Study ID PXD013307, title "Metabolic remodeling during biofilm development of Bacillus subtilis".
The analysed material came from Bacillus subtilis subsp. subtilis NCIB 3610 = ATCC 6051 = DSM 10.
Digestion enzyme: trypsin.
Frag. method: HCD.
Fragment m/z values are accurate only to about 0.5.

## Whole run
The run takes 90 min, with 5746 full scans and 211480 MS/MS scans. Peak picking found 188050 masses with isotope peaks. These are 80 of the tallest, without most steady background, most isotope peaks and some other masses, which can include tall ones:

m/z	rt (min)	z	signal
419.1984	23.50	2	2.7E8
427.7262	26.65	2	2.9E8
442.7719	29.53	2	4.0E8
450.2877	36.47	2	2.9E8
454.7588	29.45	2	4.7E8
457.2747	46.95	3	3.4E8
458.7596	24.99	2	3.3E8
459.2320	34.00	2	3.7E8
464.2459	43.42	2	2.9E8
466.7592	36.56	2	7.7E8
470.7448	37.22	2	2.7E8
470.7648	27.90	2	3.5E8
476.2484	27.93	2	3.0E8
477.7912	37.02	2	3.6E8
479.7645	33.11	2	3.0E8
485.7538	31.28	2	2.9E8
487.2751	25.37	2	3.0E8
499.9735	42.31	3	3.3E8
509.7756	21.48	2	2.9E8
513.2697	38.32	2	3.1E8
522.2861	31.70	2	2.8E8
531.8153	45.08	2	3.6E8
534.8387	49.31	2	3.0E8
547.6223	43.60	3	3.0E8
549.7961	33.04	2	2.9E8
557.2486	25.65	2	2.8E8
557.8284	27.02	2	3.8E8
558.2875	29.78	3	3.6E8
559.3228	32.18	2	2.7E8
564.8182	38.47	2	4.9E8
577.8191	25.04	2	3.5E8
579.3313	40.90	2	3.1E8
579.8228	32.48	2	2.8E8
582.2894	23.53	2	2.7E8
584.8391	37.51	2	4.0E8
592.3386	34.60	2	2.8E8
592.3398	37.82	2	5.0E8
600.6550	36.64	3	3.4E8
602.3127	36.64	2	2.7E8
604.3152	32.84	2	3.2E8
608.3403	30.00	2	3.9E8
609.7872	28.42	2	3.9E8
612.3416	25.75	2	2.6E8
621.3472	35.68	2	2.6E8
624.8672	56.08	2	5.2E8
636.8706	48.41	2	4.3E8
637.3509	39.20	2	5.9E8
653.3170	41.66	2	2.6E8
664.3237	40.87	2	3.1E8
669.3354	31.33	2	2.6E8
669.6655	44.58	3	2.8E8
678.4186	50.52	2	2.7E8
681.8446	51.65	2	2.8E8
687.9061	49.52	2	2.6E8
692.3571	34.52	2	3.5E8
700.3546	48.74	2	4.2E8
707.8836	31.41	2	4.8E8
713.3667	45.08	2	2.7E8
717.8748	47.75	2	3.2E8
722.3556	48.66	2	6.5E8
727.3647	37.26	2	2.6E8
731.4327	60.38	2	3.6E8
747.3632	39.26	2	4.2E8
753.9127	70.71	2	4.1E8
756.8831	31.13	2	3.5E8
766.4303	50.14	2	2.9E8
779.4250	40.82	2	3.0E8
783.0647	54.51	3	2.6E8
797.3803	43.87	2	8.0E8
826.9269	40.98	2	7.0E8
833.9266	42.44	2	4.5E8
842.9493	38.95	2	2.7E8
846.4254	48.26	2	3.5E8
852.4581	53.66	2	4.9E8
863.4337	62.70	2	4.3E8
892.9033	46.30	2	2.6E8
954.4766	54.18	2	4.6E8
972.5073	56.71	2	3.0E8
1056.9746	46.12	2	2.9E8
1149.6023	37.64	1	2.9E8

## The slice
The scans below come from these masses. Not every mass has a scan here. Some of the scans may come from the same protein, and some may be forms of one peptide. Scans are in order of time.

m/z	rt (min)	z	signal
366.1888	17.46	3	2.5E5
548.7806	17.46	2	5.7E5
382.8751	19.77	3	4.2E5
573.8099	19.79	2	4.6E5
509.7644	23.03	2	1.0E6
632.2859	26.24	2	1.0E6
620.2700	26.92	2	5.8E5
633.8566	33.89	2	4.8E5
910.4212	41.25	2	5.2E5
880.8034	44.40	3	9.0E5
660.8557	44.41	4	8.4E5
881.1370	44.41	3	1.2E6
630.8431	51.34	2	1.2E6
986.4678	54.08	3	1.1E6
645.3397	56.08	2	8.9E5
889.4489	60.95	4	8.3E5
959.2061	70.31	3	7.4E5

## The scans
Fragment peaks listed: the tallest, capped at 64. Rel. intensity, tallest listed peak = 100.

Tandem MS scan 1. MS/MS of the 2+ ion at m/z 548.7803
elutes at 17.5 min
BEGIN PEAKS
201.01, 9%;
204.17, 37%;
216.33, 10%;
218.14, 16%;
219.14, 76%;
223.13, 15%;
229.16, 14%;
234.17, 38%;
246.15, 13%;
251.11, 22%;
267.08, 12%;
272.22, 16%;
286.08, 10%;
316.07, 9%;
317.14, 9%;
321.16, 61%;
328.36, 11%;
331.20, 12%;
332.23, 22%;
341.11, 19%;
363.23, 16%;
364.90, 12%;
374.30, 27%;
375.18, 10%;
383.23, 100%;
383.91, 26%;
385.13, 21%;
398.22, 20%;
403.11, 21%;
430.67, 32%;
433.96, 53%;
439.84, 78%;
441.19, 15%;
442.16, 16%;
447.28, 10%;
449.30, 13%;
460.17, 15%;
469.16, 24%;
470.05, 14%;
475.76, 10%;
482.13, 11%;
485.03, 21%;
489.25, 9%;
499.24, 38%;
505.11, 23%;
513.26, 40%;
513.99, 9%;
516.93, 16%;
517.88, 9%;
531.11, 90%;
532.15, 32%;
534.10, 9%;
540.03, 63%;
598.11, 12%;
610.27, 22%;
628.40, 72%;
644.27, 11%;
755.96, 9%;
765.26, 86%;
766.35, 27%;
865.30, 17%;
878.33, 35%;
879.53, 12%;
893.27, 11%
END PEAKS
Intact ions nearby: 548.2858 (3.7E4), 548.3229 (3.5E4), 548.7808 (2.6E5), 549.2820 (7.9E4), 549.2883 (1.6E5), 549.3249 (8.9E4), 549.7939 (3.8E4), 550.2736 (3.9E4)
Fragment ions:
- 204.17: y2+
- 341.11: y3+
- 398.22: y4+
- 499.24: y5+
- 628.40: y6+
- 765.26: y7+
- 383.23: y7++
- 878.33: y8+
- 439.84: y8++
- 513.26: y9++
- 219.14: b2+
- 332.23: b3+
- 469.16: b4+
- 598.11: b5+
- 893.27: b8+
- 201.01: b2-H2O+
- 441.19: a4+
- 540.03: p-H2O++
- 766.35: y7+ 13C
- 879.53: y8+ 13C
Call: AFLHETGHGK, firm, 99%

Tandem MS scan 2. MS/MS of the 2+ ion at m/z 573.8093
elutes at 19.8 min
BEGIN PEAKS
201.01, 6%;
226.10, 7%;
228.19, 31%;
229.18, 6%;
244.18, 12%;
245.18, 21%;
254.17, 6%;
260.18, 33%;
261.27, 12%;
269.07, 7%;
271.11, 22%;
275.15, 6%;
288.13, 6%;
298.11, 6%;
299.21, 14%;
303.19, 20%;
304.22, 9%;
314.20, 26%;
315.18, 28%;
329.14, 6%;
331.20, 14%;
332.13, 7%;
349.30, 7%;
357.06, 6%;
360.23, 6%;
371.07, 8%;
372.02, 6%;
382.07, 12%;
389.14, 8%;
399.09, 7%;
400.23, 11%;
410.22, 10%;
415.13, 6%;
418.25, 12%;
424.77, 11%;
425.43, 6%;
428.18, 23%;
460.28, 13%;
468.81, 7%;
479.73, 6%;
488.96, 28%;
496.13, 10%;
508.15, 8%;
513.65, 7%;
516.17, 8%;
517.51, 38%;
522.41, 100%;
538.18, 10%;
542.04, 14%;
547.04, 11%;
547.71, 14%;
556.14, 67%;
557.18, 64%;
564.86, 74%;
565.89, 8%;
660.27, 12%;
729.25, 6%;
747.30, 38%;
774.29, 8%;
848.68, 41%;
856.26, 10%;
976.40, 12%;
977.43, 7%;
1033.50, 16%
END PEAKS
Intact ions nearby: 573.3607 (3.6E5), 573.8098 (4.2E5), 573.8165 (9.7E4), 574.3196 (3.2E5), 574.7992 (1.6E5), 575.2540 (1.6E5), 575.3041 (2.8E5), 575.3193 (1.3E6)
Fragment ions:
- 303.19: y2+
- 418.25: y3+
- 660.27: y5+
- 747.30: y6+
- 848.68: y7+
- 424.77: y7++
- 460.28: y8++
- 976.40: y9+
- 488.96: y9++
- 1033.50: y10+
- 517.51: y10++
- 228.19: b3+
- 299.21: b4+
- 400.23: b5+
- 479.73: y9-H2O++
- 271.11: a4+
- 564.86: p-H2O++
- 977.43: y9+ 13C
Call: LGGATSLEDRK, firm, 99%

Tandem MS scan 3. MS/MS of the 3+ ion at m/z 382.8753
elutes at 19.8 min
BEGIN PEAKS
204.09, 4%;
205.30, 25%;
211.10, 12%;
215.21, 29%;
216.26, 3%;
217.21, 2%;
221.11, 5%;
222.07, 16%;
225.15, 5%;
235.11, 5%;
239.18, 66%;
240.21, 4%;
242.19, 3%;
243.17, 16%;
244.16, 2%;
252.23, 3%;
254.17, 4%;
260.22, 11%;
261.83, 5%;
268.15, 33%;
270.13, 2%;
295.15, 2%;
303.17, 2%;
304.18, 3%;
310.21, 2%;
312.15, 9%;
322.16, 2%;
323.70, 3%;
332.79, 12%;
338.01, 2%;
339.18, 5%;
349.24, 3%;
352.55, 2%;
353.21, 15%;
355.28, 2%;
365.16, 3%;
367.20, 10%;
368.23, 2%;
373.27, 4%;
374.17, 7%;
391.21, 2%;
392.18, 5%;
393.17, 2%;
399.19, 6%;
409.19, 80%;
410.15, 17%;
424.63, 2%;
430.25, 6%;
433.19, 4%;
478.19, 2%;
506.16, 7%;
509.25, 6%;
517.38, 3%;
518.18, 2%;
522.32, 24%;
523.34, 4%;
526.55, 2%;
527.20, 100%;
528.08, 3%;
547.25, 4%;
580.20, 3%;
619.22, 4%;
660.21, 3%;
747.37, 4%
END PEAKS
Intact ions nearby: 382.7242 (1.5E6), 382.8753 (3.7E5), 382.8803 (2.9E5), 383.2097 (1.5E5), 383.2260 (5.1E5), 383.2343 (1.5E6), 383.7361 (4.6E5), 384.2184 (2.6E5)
Fragment ions:
- 547.25: y4+
- 747.37: y6+
Call: LGGATSLEDRK, good, 90%

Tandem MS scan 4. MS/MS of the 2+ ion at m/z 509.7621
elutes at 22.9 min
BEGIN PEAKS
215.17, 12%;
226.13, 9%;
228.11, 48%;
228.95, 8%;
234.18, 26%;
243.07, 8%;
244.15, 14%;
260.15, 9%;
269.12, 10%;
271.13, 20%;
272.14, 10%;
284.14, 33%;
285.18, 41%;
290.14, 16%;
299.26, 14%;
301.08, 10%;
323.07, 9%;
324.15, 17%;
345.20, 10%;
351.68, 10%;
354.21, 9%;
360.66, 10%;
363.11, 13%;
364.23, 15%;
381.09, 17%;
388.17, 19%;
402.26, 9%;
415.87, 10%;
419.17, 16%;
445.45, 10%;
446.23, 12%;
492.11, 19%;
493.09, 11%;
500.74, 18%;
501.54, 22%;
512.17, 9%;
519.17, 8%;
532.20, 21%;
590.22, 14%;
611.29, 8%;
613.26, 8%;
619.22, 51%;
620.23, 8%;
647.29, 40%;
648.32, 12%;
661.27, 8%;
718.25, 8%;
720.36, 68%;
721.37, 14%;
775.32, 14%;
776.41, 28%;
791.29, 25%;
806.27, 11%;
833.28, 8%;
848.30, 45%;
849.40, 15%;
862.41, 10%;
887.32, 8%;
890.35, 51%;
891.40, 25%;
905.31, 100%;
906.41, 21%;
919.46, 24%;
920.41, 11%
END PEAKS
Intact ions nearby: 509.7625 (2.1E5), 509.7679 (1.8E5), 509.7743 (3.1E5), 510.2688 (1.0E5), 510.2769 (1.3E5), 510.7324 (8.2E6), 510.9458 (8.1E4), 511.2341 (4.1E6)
Compared with scan 2, this peptide measures about 128.09 Da lighter. The peaks in common include scan 2's b3+. Moved by the same mass, divided by the ion's charge: that scan's y3+ to 290.14 (y2+ here), y5+ to 532.20 (y4+ here), y6+ to 619.22 (y5+ here), y7+ to 720.36 (y6+ here), y7++ to 360.66 (y6++ here).
Fragment ions:
- 290.14: y2+
- 419.17: y3+
- 532.20: y4+
- 619.22: y5+
- 720.36: y6+
- 360.66: y6++
- 791.29: y7+
- 848.30: y8+
- 905.31: y9+
- 228.11: b3+
- 887.32: y9-H2O+
- 271.13: a4+
- 500.74: p-H2O++
- 620.23: y5+ 13C
- 721.37: y6+ 13C
- 849.40: y8+ 13C
- 906.41: y9+ 13C
Call: LGGATSLEDR, firm, 99%

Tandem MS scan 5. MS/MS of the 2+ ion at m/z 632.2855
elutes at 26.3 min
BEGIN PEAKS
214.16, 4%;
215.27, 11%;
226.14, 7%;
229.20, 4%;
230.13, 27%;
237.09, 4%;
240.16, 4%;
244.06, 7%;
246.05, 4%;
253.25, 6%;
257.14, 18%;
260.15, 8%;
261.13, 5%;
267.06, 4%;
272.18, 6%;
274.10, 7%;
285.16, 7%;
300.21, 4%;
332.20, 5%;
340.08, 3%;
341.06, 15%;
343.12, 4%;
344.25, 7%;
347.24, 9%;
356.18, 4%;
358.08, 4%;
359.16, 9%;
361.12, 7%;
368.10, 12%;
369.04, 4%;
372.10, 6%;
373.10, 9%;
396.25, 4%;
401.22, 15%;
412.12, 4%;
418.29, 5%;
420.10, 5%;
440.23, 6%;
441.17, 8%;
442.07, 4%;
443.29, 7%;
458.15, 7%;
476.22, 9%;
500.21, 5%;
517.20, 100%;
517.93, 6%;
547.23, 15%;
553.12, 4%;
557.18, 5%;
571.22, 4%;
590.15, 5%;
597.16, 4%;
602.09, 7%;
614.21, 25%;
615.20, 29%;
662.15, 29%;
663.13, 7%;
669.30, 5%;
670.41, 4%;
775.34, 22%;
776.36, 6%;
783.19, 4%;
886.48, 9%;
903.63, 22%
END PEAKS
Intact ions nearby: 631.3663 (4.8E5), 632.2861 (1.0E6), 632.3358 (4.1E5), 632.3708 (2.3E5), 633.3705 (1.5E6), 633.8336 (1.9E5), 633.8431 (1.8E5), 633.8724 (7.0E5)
Fragment ions:
- 246.05: y2+
- 347.24: y3+
- 476.22: y4+
- 547.23: y5+
- 775.34: y7+
- 903.63: y8+
- 230.13: b3+
- 361.12: b4+
- 229.20: y2-NH3+
- 886.48: y8-NH3+
- 343.12: b4-H2O+
- 776.36: y7+ 13C
Call: DGGMQIDAETAR, firm, 99%

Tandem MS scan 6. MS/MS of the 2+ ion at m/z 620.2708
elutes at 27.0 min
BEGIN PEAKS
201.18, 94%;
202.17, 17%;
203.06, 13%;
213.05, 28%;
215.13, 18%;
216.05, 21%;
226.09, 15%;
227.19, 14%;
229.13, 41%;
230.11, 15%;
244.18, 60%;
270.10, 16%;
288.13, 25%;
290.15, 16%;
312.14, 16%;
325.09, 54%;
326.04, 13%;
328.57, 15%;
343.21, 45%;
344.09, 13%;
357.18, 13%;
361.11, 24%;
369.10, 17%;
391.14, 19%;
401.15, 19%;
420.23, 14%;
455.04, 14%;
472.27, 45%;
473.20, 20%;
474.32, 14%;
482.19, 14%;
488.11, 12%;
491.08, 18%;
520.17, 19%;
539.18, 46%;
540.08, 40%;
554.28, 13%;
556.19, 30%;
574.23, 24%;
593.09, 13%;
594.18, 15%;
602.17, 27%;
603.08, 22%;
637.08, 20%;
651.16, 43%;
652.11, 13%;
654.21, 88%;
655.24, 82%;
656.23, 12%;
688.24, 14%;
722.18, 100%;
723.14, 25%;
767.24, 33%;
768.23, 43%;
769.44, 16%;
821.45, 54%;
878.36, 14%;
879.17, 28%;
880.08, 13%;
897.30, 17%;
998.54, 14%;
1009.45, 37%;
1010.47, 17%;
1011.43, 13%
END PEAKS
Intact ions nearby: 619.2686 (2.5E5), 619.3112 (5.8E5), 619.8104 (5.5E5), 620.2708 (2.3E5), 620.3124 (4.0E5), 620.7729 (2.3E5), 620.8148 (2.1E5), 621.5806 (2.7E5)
Fragment ions:
- 290.15: y2+
- 520.17: y4+
- 651.16: y5+
- 722.18: y6+
- 821.45: y7+
- 1009.45: y9+
- 556.19: y10++
- 288.13: b3+
- 213.05: b2-H2O+
- 270.10: b3-H2O+
- 401.15: b4-H2O+
- 391.14: y3+ or a4+
- 652.11: y5+ 13C
- 723.14: y6+ 13C
- 1010.47: y9+ 13C
Call: ETGMVAMETDR, firm, 99%

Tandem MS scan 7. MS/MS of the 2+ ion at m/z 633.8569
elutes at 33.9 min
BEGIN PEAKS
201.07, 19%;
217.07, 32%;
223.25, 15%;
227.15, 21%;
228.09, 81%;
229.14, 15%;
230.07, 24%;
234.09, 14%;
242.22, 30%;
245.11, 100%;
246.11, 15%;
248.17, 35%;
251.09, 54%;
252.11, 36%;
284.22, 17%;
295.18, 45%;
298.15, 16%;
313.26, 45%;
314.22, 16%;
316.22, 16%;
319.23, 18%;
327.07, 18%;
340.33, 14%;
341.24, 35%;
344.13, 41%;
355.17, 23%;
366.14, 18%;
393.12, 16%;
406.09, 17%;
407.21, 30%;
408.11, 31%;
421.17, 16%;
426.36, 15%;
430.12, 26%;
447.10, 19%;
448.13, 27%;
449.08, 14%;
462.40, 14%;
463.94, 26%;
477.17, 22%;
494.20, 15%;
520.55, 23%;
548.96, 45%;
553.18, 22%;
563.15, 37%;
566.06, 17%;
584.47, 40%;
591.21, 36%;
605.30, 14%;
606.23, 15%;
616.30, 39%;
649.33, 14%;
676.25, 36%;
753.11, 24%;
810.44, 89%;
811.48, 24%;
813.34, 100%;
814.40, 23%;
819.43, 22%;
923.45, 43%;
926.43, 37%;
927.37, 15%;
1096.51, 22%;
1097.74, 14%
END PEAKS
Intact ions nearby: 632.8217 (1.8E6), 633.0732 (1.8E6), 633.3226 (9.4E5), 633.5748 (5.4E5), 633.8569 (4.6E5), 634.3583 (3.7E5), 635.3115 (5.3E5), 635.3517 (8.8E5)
Fragment ions:
- 248.17: y2+
- 319.23: y3+
- 448.13: y4+
- 563.15: y5+
- 676.25: y6+
- 813.34: y7+
- 407.21: y7++
- 926.43: y8+
- 463.94: y8++
- 1096.51: y10+
- 548.96: y10++
- 584.47: y11++
- 228.09: b3+
- 341.24: b4+
- 591.21: b6+
- 819.43: b8+
- 230.07: y2-H2O+
- 430.12: y4-H2O+
- 814.40: y7+ 13C
- 927.37: y8+ 13C
Call: VAGLIHLDEATK, firm, 99%

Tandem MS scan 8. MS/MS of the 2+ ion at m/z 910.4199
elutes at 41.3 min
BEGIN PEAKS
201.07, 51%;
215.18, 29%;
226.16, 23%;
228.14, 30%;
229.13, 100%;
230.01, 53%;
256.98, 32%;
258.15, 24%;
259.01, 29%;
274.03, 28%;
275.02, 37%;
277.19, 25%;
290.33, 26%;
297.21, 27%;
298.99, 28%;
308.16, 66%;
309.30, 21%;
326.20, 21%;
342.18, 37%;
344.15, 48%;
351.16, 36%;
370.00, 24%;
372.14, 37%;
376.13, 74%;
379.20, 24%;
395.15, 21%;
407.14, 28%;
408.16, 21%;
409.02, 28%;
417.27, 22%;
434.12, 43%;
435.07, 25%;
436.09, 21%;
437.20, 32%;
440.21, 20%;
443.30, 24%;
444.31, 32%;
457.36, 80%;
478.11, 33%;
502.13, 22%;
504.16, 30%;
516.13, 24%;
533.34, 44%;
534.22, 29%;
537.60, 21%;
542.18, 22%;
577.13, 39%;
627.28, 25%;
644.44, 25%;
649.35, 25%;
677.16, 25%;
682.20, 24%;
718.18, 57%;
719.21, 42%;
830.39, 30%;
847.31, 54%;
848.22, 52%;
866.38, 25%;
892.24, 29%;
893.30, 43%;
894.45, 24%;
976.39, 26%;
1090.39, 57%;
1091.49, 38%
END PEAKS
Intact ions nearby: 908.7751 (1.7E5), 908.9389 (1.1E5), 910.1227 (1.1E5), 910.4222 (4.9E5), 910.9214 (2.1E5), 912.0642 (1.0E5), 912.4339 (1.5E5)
Fragment ions:
- 274.03: y2+
- 434.12: y3+
- 533.34: y4+
- 718.18: y6+
- 847.31: y7+
- 976.39: y8+
- 1090.39: y9+
- 682.20: y11++
- 229.13: b2+
- 342.18: b3+
- 457.36: b4+
- 516.13: y4-NH3+
- 830.39: y7-NH3+
- 201.07: a2+
- 542.18: a5+
- 1091.49: y9+ 13C
Call: LDIDLC[Carbamidomethyl]NEEGQVC[Carbamidomethyl]VR, firm, 99%

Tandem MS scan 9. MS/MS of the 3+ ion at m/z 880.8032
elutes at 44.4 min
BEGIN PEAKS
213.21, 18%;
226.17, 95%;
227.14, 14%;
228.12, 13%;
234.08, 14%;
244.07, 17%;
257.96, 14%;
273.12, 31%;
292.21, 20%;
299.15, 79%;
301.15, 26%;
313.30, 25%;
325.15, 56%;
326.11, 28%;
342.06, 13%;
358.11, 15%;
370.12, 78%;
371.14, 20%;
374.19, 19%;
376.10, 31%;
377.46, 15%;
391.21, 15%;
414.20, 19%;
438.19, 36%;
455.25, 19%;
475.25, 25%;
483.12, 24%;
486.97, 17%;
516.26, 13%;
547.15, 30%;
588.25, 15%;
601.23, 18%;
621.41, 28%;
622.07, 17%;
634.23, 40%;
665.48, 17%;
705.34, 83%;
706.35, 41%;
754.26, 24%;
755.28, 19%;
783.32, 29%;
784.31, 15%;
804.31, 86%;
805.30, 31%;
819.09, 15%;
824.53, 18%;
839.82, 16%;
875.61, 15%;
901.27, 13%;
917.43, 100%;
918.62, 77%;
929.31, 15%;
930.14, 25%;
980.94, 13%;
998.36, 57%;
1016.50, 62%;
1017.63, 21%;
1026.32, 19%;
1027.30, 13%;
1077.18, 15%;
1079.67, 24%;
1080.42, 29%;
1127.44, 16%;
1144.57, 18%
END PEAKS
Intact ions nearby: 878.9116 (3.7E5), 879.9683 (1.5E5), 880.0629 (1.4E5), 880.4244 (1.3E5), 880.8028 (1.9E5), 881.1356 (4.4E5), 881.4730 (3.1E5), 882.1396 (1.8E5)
Fragment ions:
- 391.21: y3+
- 547.15: y5+
- 634.23: y6+
- 705.34: y7+
- 804.31: y8+
- 917.43: y9+
- 1016.50: y10+
- 1144.57: y11+
- 621.41: y12++
- 601.23: y17+++
- 929.31: y18++
- 998.36: y19++
- 1079.67: y20++
- 299.15: b3+
- 370.12: b4+
- 783.32: b7+
- 455.25: a5+
- 371.14: b4+ 13C
- 706.35: y7+ 13C
- 784.31: b7+ 13C
- 805.30: y8+ 13C
- 1017.63: y10+ 13C
Call: GIQALYHGWTSGKPQVLVASGVTDR, firm, 99%

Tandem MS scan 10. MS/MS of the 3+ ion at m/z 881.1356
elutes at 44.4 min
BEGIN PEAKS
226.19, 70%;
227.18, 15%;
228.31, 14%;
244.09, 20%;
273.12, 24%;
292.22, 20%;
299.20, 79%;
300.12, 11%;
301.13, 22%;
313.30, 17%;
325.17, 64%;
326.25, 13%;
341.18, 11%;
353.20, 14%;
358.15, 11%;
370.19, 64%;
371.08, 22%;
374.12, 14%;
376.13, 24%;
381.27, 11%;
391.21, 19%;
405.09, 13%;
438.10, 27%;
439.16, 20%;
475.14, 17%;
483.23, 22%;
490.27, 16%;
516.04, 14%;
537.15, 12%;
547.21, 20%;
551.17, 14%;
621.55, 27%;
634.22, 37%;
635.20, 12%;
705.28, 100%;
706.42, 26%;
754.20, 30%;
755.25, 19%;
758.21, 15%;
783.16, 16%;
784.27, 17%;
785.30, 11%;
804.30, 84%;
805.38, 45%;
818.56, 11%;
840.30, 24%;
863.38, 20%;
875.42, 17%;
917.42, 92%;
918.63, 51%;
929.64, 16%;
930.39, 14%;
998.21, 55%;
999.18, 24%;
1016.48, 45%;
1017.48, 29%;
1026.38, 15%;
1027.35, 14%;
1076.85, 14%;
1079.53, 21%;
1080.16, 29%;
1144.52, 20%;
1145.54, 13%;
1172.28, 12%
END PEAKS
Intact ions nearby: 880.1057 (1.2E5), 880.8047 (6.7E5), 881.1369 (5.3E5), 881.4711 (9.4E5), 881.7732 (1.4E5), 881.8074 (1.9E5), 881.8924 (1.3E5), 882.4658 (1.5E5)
Fragment ions:
- 391.21: y3+
- 490.27: y4+
- 547.21: y5+
- 634.22: y6+
- 705.28: y7+
- 804.30: y8+
- 917.42: y9+
- 1016.48: y10+
- 1144.52: y11+
- 621.55: y12++
- 929.64: y18++
- 998.21: y19++
- 1079.53: y20++
- 299.20: b3+
- 370.19: b4+
- 483.23: b5+
- 840.30: b8+
- 1026.38: b9+
- 374.12: y3-NH3+
- 353.20: y7++ or b4-NH3+
- 371.08: b4+ 13C
- 635.20: y6+ 13C
- 706.42: y7+ 13C
- 805.38: y8+ 13C
- 1017.48: y10+ 13C
- 1145.54: y11+ 13C
Call: GIQALYHGWTSGKPQVLVASGVTDR isolated at M+1, good, 90%

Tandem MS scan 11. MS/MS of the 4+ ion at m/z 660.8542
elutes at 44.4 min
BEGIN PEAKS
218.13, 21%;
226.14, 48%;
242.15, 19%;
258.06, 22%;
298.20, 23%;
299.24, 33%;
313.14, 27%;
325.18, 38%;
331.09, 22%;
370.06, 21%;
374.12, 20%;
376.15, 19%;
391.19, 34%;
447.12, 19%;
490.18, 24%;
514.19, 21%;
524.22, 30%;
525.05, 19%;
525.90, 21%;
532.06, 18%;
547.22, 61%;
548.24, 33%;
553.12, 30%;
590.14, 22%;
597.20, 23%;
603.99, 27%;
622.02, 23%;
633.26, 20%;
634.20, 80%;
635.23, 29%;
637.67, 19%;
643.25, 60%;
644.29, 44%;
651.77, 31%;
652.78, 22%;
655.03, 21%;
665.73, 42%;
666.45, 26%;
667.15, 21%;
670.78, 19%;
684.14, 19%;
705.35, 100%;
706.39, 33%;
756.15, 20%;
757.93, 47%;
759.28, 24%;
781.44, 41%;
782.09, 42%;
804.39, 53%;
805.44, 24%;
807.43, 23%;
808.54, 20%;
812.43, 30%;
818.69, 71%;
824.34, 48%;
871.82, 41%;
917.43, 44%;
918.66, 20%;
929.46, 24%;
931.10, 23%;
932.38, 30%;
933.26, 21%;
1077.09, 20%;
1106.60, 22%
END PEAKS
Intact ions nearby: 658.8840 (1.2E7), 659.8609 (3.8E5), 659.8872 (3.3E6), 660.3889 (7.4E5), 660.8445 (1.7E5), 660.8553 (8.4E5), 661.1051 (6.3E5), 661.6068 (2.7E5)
Same neutral mass as scan 9, in a different charge state and at about the same time. Recurring here: scan 9's b4+, y3+, y5+, y6+, y7+, y8+, y9+ and y18++.
Fragment ions:
- 391.19: y3+
- 490.18: y4+
- 547.22: y5+
- 634.20: y6+
- 705.35: y7+
- 804.39: y8+
- 917.43: y9+
- 929.46: y18++
- 665.73: y19+++
- 781.44: y22+++
- 824.34: y23+++
- 299.24: b3+
- 370.06: b4+
- 374.12: y3-NH3+
- 812.43: a8+
- 635.23: y6+ 13C
- 706.39: y7+ 13C
- 805.44: y8+ 13C
Call: GIQALYHGWTSGKPQVLVASGVTDR, firm, 99%

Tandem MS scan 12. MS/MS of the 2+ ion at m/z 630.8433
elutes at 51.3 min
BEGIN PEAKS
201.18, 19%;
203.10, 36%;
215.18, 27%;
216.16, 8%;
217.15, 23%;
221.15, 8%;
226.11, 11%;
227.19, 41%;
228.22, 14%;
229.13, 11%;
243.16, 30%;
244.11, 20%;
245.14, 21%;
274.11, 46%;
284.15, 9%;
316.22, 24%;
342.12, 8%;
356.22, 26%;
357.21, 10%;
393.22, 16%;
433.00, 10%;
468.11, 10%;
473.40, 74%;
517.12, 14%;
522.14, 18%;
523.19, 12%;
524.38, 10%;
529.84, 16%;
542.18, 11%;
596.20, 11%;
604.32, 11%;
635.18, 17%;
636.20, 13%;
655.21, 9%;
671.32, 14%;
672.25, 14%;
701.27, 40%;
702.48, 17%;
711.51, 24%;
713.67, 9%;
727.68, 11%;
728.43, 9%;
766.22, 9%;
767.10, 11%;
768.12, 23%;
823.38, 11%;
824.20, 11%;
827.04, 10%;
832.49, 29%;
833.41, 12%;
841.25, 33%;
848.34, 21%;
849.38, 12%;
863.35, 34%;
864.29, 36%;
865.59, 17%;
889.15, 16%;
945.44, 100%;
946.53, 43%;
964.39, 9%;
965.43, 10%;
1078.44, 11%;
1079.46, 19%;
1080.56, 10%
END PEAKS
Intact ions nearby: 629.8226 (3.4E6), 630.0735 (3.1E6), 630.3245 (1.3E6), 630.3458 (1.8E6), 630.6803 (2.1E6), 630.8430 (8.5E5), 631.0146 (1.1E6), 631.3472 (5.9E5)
Fragment ions:
- 274.11: y2+
- 517.12: y4+
- 701.27: y6+
- 848.34: y7+
- 945.44: y8+
- 473.40: y8++
- 529.84: y9++
- 203.10: b2+
- 316.22: b3+
- 542.18: b5-H2O+
- 849.38: y7+ 13C
- 946.53: y8+ 13C
Call: AMLPFAIQDVR, firm, 99%

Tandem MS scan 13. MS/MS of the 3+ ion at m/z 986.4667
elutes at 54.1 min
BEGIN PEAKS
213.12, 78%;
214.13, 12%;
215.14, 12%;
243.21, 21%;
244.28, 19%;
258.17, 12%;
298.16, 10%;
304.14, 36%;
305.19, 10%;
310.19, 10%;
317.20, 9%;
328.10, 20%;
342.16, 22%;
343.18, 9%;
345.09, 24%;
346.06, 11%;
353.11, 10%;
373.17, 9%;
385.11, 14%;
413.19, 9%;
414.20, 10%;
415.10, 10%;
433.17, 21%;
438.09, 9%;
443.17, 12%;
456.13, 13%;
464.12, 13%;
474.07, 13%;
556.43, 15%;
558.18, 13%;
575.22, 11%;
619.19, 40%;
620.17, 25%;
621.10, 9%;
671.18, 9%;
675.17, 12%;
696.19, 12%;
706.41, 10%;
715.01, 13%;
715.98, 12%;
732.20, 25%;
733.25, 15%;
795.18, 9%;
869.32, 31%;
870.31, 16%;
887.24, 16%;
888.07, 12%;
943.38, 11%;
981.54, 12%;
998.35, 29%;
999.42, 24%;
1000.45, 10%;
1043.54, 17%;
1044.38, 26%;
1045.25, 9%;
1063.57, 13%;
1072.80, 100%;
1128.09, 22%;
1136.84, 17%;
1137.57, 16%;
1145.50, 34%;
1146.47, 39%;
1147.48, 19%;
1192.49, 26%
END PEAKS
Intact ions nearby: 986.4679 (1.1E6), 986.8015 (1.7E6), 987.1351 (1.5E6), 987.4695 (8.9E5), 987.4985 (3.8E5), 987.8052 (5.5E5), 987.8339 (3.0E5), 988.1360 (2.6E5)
Fragment ions:
- 304.14: y2+
- 433.17: y3+
- 619.19: y4+
- 310.19: y4++
- 732.20: y5+
- 869.32: y6+
- 998.35: y7+
- 1145.50: y8+
- 887.24: y14++
- 1043.54: y17++
- 213.12: b2+
- 342.16: b3+
- 443.17: b4+
- 558.18: b5+
- 733.25: y5+ 13C
- 870.31: y6+ 13C
- 999.42: y7+ 13C
Call: VLETDQEGPSEANDTLLFEHIWEER, firm, 99%

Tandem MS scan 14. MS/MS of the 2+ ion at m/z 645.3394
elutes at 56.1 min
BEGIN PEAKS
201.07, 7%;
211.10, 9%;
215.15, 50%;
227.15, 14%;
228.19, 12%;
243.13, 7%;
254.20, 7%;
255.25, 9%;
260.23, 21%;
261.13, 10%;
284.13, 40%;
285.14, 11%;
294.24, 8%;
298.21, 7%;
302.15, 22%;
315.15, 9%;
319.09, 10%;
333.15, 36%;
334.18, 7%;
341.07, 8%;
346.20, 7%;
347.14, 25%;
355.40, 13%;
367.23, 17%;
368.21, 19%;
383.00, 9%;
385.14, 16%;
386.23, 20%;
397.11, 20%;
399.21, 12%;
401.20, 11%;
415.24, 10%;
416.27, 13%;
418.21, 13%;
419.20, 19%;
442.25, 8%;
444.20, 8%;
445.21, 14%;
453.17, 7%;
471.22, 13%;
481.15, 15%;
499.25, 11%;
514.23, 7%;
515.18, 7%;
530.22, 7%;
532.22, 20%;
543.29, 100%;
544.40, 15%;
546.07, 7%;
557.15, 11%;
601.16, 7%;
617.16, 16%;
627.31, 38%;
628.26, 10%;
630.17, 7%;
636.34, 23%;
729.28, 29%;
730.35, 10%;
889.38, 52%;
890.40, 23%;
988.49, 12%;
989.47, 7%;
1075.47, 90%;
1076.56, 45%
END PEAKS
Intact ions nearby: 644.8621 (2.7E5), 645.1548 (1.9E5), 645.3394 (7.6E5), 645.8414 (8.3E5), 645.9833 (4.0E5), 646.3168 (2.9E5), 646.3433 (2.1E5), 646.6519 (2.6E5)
Fragment ions:
- 333.15: y2+
- 543.29: y4+
- 889.38: y6+
- 445.21: y6++
- 988.49: y7+
- 1075.47: y8+
- 215.15: b2+
- 302.15: b3+
- 401.20: b4+
- 315.15: y2-H2O+
- 284.13: b3-H2O+
- 729.28: y5+ or b6-H2O+
- 636.34: p-H2O++
- 544.40: y4+ 13C
- 890.40: y6+ 13C
- 989.47: y7+ 13C
- 1076.56: y8+ 13C
Call: TLSVC[Carbamidomethyl]WPLWK, firm, 99%

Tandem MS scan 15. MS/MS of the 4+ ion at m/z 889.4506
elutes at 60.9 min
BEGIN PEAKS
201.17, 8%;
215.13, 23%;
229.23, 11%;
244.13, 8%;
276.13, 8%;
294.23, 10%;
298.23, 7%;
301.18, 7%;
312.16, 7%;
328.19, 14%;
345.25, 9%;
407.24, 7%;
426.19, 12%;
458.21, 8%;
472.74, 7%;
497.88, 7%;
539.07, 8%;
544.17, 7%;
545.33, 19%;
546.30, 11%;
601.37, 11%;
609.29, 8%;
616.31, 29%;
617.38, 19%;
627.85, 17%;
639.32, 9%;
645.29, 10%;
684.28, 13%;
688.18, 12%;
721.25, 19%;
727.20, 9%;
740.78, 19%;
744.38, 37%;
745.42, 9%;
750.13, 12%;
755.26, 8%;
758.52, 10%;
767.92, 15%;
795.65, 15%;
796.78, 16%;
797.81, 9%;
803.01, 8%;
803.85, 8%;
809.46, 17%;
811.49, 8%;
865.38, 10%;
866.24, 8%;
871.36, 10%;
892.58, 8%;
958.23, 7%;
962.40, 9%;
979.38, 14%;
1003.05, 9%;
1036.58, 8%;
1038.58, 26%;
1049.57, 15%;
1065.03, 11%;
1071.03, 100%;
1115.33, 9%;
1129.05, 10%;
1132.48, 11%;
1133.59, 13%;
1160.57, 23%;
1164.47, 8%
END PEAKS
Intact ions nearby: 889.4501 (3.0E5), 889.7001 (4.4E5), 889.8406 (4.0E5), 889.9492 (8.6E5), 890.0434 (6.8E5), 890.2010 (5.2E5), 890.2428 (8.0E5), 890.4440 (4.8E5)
Fragment ions:
- 345.25: y3+
- 458.21: y4+
- 545.33: y5+
- 616.31: y6+
- 744.38: y7+
- 962.40: y9+
- 1049.57: y10+
- 1164.47: y11+
- 1129.05: y20++
- 215.13: b2+
- 639.32: b6+
- 1071.03: b29+++
- 811.49: a8+
- 328.19: b3-H2O+ or y3-NH3+
- 865.38: y16++ or b23+++
- 745.42: y7+ 13C
Call: LTMPPVISDTEDHYILHPSMIDSAFQASIGLR, good, 90%

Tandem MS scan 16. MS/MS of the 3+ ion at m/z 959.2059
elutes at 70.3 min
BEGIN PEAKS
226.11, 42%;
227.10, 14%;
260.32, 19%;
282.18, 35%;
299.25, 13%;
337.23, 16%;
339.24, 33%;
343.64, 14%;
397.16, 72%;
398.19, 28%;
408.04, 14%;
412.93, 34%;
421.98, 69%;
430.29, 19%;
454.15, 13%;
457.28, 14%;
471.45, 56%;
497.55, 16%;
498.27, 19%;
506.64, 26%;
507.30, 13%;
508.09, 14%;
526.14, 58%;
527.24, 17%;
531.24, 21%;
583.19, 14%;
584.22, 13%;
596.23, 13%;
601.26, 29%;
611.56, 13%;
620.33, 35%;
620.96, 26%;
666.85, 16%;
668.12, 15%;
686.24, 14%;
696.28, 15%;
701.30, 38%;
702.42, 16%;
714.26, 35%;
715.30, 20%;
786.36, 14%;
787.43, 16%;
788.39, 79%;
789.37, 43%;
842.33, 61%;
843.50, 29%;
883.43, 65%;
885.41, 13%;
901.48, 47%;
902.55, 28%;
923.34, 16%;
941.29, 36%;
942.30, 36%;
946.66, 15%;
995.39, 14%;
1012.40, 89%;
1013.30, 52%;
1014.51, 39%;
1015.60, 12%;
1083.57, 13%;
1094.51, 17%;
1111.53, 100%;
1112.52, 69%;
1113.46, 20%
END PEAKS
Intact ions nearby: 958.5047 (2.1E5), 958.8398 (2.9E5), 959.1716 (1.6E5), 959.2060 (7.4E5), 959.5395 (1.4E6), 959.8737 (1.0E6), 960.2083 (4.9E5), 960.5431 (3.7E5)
Fragment ions:
- 430.29: y4+
- 531.24: y5+
- 701.30: y7+
- 788.39: y8+
- 901.48: y9+
- 620.33: y12++
- 883.43: y17++
- 454.15: b5+
- 601.26: b6+
- 714.26: b7+
- 842.33: b8+
- 941.29: b9+
- 471.45: b9++
- 1012.40: b10+
- 506.64: b10++
- 1111.53: b11+
- 583.19: b6-H2O+
- 696.28: b7-H2O+
- 923.34: b9-H2O+
- 995.39: b10-NH3+
- 1094.51: b11-NH3+
- 686.24: a7+
- 702.42: y7+ 13C
- 715.30: b7+ 13C
- 789.37: y8+ 13C
- 843.50: b8+ 13C
- 902.55: y9+ 13C
- 1013.30: b10+ 13C
- 1112.52: b11+ 13C
Call: TGGHTFIQVAVPALDEPQLLSGLTGLLK, firm, 99%

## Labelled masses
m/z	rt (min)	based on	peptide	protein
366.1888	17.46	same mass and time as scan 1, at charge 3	AFLHETGHGK	pksL
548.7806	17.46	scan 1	AFLHETGHGK	pksL
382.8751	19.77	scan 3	LGGATSLEDRK	pksL
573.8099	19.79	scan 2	LGGATSLEDRK	pksL
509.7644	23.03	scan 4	LGGATSLEDR	pksL
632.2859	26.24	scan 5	DGGMQIDAETAR	pksL
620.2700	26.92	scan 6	ETGMVAMETDR	pksL
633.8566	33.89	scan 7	VAGLIHLDEATK	pksL
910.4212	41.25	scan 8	LDIDLC[Carbamidomethyl]NEEGQVC[Carbamidomethyl]VR	pksL
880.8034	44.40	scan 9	GIQALYHGWTSGKPQVLVASGVTDR	pksL
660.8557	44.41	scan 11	GIQALYHGWTSGKPQVLVASGVTDR	pksL
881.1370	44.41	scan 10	GIQALYHGWTSGKPQVLVASGVTDR isolated at M+1	pksL
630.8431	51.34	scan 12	AMLPFAIQDVR	pksL
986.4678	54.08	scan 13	VLETDQEGPSEANDTLLFEHIWEER	pksL
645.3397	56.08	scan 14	TLSVC[Carbamidomethyl]WPLWK	pksL
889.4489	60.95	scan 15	LTMPPVISDTEDHYILHPSMIDSAFQASIGLR	pksL
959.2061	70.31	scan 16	TGGHTFIQVAVPALDEPQLLSGLTGLLK	pksL

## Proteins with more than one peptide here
- Scans 1, 2, 3, 4, 5, 6, 7, 8, 9, 10, 11, 12, 13, 14, 15 and 16: 13 peptides of Polyketide synthase PksL (pksL, Q05470). These scans cover residues 1230-1283, 1311-1325, 1333-1357, 1423-1450, 1633-1644, 1696-1717, 1722-1757 and 1760-1769 of its 4538 residues.